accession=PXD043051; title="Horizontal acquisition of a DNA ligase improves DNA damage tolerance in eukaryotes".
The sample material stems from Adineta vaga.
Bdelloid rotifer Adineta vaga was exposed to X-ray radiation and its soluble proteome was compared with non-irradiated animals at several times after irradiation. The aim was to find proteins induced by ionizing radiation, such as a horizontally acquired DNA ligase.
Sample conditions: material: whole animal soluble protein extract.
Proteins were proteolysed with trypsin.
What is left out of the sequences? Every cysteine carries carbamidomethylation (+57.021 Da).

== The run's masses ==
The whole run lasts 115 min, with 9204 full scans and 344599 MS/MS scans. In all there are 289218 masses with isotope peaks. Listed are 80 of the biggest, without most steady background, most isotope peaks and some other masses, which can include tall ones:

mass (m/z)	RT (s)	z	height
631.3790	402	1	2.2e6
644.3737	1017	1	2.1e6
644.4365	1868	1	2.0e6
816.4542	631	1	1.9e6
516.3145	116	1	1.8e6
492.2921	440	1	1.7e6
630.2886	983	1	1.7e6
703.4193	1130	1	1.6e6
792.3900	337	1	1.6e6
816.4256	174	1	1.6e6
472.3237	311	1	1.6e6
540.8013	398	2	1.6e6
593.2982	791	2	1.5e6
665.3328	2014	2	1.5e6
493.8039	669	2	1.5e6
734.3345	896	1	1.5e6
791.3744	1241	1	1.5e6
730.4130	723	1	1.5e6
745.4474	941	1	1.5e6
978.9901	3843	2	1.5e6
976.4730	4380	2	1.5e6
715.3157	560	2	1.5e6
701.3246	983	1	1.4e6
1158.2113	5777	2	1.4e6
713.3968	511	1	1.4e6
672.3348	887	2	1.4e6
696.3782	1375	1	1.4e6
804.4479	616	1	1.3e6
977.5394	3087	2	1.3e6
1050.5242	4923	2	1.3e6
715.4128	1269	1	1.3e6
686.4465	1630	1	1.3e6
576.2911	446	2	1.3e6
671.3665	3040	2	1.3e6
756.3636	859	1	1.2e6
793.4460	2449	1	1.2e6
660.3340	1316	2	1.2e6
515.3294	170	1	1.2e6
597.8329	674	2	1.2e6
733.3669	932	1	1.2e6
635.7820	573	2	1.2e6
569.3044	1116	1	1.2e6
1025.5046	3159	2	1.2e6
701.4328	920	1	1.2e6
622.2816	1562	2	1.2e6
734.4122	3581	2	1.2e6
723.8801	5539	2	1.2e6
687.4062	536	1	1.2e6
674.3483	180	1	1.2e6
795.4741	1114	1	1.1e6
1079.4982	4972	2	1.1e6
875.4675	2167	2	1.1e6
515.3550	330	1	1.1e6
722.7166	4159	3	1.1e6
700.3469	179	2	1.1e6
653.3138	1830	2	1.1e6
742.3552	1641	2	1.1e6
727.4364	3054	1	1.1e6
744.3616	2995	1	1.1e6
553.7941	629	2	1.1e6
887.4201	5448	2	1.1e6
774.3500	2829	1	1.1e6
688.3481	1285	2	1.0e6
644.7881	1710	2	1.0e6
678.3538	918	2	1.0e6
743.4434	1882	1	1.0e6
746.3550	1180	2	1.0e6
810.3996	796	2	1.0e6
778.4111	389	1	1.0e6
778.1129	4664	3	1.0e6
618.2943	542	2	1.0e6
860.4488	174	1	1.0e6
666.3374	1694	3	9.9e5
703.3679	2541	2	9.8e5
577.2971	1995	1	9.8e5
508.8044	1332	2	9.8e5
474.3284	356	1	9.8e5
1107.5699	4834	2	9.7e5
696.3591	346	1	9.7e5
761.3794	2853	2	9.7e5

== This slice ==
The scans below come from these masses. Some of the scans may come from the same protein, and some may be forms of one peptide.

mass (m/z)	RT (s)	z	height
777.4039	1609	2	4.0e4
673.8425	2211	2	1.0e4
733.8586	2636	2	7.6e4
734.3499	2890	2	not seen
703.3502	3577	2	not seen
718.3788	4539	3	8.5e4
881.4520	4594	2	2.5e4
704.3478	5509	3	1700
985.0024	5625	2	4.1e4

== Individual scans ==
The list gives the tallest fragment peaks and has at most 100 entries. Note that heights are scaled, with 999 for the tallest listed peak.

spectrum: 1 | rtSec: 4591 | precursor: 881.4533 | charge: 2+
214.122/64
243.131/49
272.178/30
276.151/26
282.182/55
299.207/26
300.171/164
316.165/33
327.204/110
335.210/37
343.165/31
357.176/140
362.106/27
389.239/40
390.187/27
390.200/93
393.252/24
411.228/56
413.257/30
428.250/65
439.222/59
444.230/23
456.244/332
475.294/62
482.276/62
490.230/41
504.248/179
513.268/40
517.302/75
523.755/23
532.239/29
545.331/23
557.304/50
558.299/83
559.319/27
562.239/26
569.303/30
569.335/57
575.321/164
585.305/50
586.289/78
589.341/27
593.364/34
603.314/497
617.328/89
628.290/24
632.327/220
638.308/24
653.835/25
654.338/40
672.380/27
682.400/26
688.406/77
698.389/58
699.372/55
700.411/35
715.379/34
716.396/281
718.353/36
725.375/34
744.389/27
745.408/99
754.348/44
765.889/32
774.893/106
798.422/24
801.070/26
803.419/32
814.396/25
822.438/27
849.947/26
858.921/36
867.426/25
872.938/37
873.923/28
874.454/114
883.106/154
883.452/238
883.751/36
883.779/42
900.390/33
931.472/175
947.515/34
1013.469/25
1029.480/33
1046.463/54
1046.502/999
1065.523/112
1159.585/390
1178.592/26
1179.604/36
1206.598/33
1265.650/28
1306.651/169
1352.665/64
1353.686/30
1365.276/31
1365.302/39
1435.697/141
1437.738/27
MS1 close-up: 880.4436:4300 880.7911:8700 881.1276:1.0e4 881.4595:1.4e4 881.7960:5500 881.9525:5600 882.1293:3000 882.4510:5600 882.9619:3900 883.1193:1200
Leading candidate: no confident match

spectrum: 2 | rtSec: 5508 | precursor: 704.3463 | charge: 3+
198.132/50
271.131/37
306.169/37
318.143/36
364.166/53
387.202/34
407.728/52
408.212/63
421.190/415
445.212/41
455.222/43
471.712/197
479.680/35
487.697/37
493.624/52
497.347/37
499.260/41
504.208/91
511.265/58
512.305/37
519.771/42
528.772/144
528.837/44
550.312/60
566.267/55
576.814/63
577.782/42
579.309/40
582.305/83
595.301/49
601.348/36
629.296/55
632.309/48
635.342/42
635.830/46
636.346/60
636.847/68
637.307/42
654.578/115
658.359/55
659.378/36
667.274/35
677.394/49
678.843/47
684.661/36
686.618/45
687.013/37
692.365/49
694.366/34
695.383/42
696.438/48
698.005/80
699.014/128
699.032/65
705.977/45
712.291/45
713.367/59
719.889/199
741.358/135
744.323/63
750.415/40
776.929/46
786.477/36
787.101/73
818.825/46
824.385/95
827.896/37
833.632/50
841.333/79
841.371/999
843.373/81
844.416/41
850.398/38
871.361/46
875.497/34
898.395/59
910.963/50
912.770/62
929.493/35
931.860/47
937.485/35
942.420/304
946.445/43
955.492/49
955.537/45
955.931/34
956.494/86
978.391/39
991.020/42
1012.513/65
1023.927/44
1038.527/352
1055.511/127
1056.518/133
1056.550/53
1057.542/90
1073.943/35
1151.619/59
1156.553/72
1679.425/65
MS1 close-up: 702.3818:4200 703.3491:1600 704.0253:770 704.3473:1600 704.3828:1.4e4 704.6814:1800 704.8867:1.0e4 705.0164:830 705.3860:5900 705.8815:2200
Leading candidate: DDLLHFTLTITPDDGFYK
Certainty: 90%
From: UBC core domain-containing protein (OKA104_LOCUS1430, A0A813W5M8, Adineta steineri)
Marked peaks: 629.296 [y5], 744.323 [y6], 841.371 [y7], 421.190 [y7^2], 942.420 [y8], 471.712 [y8^2], 1055.511 [y9], 1156.553 [y10], 741.358 [b6], 955.492 [b8], 1056.550 [b9], 528.772 [b9^2], 635.830 [b11^2], 827.896 [b15^2], 824.385 [b7-H2O], 937.485 [b8-H2O], 1038.527 [b9-H2O], 519.771 [b9-H2O^2], 1151.619 [b10-H2O], 713.367 [a6], 1056.518 [y9 13C]

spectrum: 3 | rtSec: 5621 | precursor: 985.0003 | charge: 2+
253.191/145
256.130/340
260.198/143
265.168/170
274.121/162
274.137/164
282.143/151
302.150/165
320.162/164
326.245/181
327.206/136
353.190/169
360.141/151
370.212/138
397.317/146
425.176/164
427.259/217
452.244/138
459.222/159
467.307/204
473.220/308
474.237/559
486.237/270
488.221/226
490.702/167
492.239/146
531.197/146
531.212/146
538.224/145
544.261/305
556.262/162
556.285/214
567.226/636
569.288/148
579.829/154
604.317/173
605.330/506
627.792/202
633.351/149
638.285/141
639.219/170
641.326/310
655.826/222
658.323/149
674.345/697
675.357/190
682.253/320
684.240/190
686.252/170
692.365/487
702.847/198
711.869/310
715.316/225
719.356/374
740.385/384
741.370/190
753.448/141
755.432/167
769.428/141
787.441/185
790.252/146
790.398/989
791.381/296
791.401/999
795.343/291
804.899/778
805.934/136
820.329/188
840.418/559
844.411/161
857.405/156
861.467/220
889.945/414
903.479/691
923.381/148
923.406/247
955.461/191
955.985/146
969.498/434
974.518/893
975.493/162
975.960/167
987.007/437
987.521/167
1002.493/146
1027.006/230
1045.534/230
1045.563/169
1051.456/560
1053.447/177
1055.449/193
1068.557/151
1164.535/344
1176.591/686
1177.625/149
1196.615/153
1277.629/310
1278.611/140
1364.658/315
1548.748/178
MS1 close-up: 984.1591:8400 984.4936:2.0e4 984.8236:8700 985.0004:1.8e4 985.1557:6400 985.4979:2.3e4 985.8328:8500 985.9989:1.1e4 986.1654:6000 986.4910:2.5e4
Leading candidate: no reliable match

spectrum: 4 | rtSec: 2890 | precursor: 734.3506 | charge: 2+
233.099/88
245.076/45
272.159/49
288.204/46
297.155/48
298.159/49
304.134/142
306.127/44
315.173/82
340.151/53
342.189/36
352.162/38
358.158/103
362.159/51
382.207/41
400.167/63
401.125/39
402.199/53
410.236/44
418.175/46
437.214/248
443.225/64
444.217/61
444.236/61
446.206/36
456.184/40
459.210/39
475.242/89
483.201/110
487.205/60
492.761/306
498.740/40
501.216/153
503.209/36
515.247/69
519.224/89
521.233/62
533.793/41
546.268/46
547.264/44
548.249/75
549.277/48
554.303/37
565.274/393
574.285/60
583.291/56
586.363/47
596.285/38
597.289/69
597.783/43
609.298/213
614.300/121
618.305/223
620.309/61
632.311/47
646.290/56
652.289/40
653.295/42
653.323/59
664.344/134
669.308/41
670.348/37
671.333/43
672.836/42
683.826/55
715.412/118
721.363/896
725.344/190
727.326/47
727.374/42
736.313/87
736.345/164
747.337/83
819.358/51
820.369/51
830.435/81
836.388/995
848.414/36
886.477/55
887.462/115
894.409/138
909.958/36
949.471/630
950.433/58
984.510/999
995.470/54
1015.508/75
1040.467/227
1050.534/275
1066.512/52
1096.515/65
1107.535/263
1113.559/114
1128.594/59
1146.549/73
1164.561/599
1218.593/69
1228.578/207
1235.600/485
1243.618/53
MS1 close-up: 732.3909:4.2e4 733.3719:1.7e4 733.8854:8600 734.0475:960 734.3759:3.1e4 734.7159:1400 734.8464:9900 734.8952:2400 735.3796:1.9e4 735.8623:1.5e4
Leading candidate: TMAGGTLN(deam)GVQFDR
Certainty: 99%
From: UBC core domain-containing protein (OKA104_LOCUS1430, A0A813W5M8, Adineta steineri)
Marked peaks: 437.214 [y3], 565.274 [y4], 664.344 [y5], 721.363 [y6], 836.388 [y7], 949.471 [y8], 475.242 [y8^2], 1050.534 [y9], 1107.535 [y10], 1164.561 [y11], 1235.600 [y12], 618.305 [y12^2], 683.826 [y13^2], 233.099 [b2], 304.134 [b3], 418.175 [b5], 519.224 [b6], 632.311 [b7], 747.337 [b8], 547.264 [y4-H2O], 548.249 [y4-NH3], 819.358 [y7-NH3], 1146.549 [y11-H2O], 1218.593 [y12-NH3], 609.298 [y12-H2O^2], 400.167 [b5-H2O], 501.216 [b6-H2O], 614.300 [b7-H2O], 725.344 [p-H2O^2], 272.159 [GTL internal], 820.369 [y7-NH3 13C]

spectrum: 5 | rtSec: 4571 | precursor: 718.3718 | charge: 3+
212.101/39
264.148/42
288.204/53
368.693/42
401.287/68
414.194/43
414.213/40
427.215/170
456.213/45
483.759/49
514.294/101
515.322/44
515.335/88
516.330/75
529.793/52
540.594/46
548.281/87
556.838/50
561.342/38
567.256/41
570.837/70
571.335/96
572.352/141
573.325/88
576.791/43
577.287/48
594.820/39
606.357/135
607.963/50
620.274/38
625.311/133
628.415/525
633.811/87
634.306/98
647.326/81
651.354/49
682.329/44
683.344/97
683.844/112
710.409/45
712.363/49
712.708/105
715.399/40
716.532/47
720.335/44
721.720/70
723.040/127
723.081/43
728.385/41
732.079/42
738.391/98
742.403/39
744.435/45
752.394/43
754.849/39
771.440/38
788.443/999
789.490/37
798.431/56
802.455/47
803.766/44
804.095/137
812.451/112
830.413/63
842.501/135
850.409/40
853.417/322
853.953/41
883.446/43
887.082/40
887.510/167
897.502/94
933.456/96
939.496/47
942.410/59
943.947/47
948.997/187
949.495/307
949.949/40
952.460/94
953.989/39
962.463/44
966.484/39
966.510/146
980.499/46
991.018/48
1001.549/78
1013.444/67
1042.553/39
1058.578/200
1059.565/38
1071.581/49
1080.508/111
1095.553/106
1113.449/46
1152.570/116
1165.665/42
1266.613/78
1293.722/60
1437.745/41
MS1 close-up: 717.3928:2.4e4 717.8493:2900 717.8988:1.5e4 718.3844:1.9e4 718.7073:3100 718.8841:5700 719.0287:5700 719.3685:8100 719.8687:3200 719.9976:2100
Leading candidate: IYHPNIDLEGNVCLNILR
Certainty: 90%
From: UBC core domain-containing protein (OKA104_LOCUS1430, A0A813W5M8, Adineta steineri)
Marked peaks: 288.204 [y2], 401.287 [y3], 515.335 [y4], 628.415 [y5], 788.443 [y6], 887.510 [y7], 1001.549 [y8], 1058.578 [y9], 529.793 [y9^2], 414.213 [b3], 625.311 [b5], 738.391 [b6], 853.417 [b7], 427.215 [b7^2], 966.510 [b8], 483.759 [b8^2], 1095.553 [b9], 548.281 [b9^2], 1152.570 [b10], 576.791 [b10^2], 1266.613 [b11], 633.811 [b11^2], 683.344 [b12^2], 933.456 [b16^2], 949.495 [b8-NH3], 754.849 [b13-NH3^2], 712.363 [p-H2O^3], 712.708 [p-NH3^3], 212.101 [PN internal], 683.844 [b12^2 13C]

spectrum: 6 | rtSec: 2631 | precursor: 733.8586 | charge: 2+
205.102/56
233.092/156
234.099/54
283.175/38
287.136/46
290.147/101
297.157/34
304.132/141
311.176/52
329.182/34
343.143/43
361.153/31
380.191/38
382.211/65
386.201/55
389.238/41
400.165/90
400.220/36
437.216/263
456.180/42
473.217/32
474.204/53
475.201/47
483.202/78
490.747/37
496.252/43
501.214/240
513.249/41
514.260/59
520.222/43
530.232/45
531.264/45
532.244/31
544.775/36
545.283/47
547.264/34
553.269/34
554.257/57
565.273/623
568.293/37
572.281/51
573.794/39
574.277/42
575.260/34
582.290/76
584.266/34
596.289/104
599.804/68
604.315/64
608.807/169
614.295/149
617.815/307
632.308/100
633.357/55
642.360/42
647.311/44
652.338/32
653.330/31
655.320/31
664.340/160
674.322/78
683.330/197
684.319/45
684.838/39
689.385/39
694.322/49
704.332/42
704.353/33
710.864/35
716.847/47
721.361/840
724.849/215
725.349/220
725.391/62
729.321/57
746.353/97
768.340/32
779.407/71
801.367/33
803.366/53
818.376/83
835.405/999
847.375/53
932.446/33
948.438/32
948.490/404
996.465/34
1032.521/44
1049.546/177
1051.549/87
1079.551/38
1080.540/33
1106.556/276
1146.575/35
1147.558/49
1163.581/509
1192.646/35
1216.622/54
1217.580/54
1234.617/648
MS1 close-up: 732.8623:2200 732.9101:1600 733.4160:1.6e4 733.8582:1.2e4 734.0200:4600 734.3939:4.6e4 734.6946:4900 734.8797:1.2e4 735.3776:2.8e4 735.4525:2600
Against scan 4, this peptide measures about 0.98 Da lighter. Shared peaks include that scan's b2, b3, b7, y3, y4, y5 and y6. Shifted by that mass: scan 4's b8 to 746.353, y7 to 835.405, y8 to 948.490, y9 to 1049.546, y10 to 1106.556.
Leading candidate: TMAGGTLNGVQFDR
Certainty: 99%
From: UBC core domain-containing protein (OKA104_LOCUS1430, A0A813W5M8, Adineta steineri)
Marked peaks: 290.147 [y2], 437.216 [y3], 565.273 [y4], 664.340 [y5], 721.361 [y6], 835.405 [y7], 948.490 [y8], 1049.546 [y9], 1106.556 [y10], 1163.581 [y11], 582.290 [y11^2], 1234.617 [y12], 617.815 [y12^2], 683.330 [y13^2], 233.092 [b2], 304.132 [b3], 361.153 [b4], 632.308 [b7], 746.353 [b8], 803.366 [b9], 547.264 [y4-H2O], 647.311 [y5-NH3], 704.332 [y6-NH3], 818.376 [y7-NH3], 1032.521 [y9-NH3], 544.775 [y10-H2O^2], 1216.622 [y12-H2O], 1217.580 [y12-NH3], 608.807 [y12-H2O^2], 674.322 [y13-H2O^2], 343.143 [b4-H2O], 400.165 [b5-H2O], 501.214 [b6-H2O], 614.295 [b7-H2O], 729.321 [b8-NH3], 205.102 [a2], 604.315 [a7], 724.849 [p-H2O^2], 725.349 [p-NH3^2], 287.136 [AGGT internal], 329.182 [TLN internal], 386.201 [GTLN internal]

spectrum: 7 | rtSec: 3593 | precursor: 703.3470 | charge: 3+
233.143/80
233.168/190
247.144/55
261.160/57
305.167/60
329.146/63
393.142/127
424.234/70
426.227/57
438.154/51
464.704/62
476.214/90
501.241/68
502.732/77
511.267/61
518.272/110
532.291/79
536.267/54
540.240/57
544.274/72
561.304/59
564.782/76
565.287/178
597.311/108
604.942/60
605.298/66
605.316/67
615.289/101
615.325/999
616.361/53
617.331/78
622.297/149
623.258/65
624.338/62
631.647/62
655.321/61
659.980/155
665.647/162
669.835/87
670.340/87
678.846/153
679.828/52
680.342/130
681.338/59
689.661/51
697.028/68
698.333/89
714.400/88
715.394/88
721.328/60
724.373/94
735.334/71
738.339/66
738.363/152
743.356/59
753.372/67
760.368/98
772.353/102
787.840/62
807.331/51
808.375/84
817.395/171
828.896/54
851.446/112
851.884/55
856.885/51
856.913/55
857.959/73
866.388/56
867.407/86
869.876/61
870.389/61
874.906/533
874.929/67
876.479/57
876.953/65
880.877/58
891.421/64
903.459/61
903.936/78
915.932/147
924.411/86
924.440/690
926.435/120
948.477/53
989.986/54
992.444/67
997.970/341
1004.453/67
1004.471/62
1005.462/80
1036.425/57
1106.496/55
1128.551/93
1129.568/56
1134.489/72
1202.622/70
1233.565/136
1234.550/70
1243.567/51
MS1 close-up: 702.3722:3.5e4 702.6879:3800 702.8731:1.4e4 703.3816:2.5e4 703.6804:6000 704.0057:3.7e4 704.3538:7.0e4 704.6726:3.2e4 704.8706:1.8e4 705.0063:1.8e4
Leading candidate: IFVDNYLDGGYHVPYAHK
Certainty: 99%
From: Choline monooxygenase, chloroplastic (EDS130_LOCUS10605, A0A814AR64, Adineta ricciae)
Marked peaks: 518.272 [y4], 615.325 [y5], 714.400 [y6], 851.446 [y7], 426.227 [y7^2], 536.267 [y9^2], 1128.551 [y10], 564.782 [y10^2], 1243.567 [y11], 622.297 [y11^2], 678.846 [y12^2], 760.368 [y13^2], 817.395 [y14^2], 874.906 [y15^2], 924.440 [y16^2], 997.970 [y17^2], 665.647 [y17^3], 261.160 [b2], 501.241 [y4-NH3], 669.835 [y12-H2O^2], 808.375 [y14-H2O^2], 866.388 [y15-NH3^2], 915.932 [y16-NH3^2], 735.334 [b6-NH3], 738.363 [b13-H2O^2], 903.936 [b16-H2O^2], 233.168 [a2], 247.144 [FV internal], 329.146 [VDN internal], 393.142 [DNY internal], 476.214 [FVDN internal], 670.340 [y12-H2O^2 13C]

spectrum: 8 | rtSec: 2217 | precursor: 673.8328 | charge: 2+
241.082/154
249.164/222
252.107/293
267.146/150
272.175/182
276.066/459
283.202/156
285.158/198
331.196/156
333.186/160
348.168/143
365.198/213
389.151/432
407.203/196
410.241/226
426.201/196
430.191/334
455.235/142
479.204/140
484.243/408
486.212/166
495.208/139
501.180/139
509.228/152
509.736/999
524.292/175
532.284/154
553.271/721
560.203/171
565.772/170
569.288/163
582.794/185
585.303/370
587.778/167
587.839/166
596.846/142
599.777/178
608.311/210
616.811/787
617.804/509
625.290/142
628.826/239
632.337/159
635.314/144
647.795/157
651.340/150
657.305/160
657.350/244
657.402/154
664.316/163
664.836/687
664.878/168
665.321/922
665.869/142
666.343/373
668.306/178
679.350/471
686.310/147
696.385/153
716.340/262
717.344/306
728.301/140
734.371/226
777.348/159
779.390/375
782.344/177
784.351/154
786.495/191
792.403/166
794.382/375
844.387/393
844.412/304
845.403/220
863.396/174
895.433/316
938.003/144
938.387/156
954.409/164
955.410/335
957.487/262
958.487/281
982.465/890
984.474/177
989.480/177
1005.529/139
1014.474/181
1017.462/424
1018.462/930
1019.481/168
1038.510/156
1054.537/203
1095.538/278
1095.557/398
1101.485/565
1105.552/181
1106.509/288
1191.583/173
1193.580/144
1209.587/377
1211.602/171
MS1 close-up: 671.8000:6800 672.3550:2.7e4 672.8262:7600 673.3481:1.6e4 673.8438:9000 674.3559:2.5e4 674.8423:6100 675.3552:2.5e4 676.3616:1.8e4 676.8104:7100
Leading candidate: HNLSLNDCFVK
Certainty: 99%
From: Uncharacterized protein (IZO911_LOCUS16015, A0A814EKK7, Adineta steineri)
Marked peaks: 553.271 [y4], 668.306 [y5], 782.344 [y6], 895.433 [y7], 982.465 [y8], 1095.557 [y9], 1209.587 [y10], 252.107 [b2], 365.198 [b3], 679.350 [b6], 794.382 [b7], 954.409 [b8], 1101.485 [b9], 1191.583 [y10-H2O], 348.168 [b3-NH3], 777.348 [b7-NH3], 664.836 [p-H2O^2], 665.321 [p-NH3^2], 430.191 [SLND internal]

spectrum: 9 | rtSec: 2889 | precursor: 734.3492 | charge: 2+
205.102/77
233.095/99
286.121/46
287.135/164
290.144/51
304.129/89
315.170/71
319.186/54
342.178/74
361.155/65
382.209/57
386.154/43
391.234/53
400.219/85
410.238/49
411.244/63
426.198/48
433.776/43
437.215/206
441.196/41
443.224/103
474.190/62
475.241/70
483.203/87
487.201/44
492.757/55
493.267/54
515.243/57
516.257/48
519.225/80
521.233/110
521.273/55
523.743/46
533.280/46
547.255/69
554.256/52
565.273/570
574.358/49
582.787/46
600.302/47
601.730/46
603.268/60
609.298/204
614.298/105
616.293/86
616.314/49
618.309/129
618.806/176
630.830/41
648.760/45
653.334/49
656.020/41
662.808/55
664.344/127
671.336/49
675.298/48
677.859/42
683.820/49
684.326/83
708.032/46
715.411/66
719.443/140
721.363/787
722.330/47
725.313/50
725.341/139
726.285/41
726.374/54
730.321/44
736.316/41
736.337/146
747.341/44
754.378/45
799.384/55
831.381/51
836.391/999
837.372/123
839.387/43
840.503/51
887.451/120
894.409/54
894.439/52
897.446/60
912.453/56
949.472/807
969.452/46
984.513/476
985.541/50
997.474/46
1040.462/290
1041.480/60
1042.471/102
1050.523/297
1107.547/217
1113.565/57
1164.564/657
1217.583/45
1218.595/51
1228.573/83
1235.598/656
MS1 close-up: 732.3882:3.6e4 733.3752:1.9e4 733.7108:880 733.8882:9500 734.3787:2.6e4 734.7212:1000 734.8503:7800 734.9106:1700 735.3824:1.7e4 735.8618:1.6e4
Same precursor as scan 4 and at about the same time. Recurring here: that scan's y8, y8^2, y9, y10, y11, y12, y12^2 and y13^2.
Leading candidate: TMAGGTLN(deam)GVQFDR
Certainty: 99%
From: UBC core domain-containing protein (OKA104_LOCUS1430, A0A813W5M8, Adineta steineri)
Marked peaks: 290.144 [y2], 437.215 [y3], 565.273 [y4], 664.344 [y5], 721.363 [y6], 836.391 [y7], 949.472 [y8], 475.241 [y8^2], 1050.523 [y9], 1107.547 [y10], 1164.564 [y11], 582.787 [y11^2], 1235.598 [y12], 618.309 [y12^2], 683.820 [y13^2], 233.095 [b2], 304.129 [b3], 361.155 [b4], 519.225 [b6], 747.341 [b8], 547.255 [y4-H2O], 1217.583 [y12-H2O], 609.298 [y12-H2O^2], 286.121 [b3-H2O], 614.298 [b7-H2O], 205.102 [a2], 725.341 [p-H2O^2], 287.135 [AGGT internal], 618.806 [y12^2 13C], 1218.595 [y12-H2O 13C]

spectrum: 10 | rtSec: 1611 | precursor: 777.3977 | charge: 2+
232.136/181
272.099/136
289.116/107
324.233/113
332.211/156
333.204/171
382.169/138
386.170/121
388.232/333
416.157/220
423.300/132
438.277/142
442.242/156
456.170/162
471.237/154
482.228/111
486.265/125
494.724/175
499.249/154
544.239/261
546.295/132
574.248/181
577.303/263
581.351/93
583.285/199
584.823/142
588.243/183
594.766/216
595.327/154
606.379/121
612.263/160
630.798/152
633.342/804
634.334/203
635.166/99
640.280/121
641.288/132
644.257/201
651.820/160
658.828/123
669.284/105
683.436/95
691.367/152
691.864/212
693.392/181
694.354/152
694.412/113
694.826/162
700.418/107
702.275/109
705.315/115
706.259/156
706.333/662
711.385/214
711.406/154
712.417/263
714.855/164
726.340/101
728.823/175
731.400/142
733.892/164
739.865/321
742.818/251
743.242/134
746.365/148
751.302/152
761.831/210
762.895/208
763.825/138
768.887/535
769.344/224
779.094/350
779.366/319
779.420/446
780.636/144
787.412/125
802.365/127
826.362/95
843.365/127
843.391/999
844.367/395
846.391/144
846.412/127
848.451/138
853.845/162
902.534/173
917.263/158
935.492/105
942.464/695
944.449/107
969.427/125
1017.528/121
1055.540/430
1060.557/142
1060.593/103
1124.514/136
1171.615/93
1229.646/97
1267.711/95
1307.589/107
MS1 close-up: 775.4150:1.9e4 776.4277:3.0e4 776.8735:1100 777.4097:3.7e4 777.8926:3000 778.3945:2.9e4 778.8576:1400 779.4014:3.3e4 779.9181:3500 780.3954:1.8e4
Leading candidate: SSNPILVHCSAGVGR
Certainty: 99%
From: protein-tyrosine-phosphatase (XAT740_LOCUS10444, A0A814CYB0, Adineta ricciae)
Marked peaks: 232.136 [y2], 388.232 [y4], 546.295 [y6], 706.333 [y7], 843.391 [y8], 942.464 [y9], 1055.540 [y10], 584.823 [y11^2], 633.342 [y12^2], 733.892 [y14^2], 289.116 [b3], 386.170 [b4], 499.249 [b5], 711.406 [b7], 848.451 [b8], 442.242 [y5-NH3], 826.362 [y8-NH3], 482.228 [b5-NH3], 693.392 [b7-H2O], 768.887 [p-NH3^2], 423.300 [PILV internal], 456.170 [HCSA internal]

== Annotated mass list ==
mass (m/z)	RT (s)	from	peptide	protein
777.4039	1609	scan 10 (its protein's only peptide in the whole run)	SSNPILVHCSAGVGR	protein-tyrosine-phosphatase (A0A814CYB0) (rests on one peptide)
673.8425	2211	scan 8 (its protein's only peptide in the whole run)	HNLSLNDCFVK	Uncharacterized protein (A0A814EKK7) (rests on one peptide)
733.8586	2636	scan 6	TMAGGTLNGVQFDR	UBC core domain-containing protein (A0A813W5M8)
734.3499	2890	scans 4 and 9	TMAGGTLN(deam)GVQFDR	UBC core domain-containing protein (A0A813W5M8)
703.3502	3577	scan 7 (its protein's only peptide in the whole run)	IFVDNYLDGGYHVPYAHK	Choline monooxygenase, chloroplastic (A0A814AR64) (rests on one peptide)
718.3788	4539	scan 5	IYHPNIDLEGNVCLNILR	UBC core domain-containing protein (A0A813W5M8)
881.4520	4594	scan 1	no label	-
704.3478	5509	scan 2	DDLLHFTLTITPDDGFYK	UBC core domain-containing protein (A0A813W5M8)
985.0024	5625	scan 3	no label	-

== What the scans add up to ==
- Scans 2, 4, 5, 6 and 9: 3 peptides of UBC core domain-containing protein (OKA104_LOCUS1430, A0A813W5M8, Adineta steineri). These scans cover residues 53-70, 97-114 and 165-178 of its 182 residues.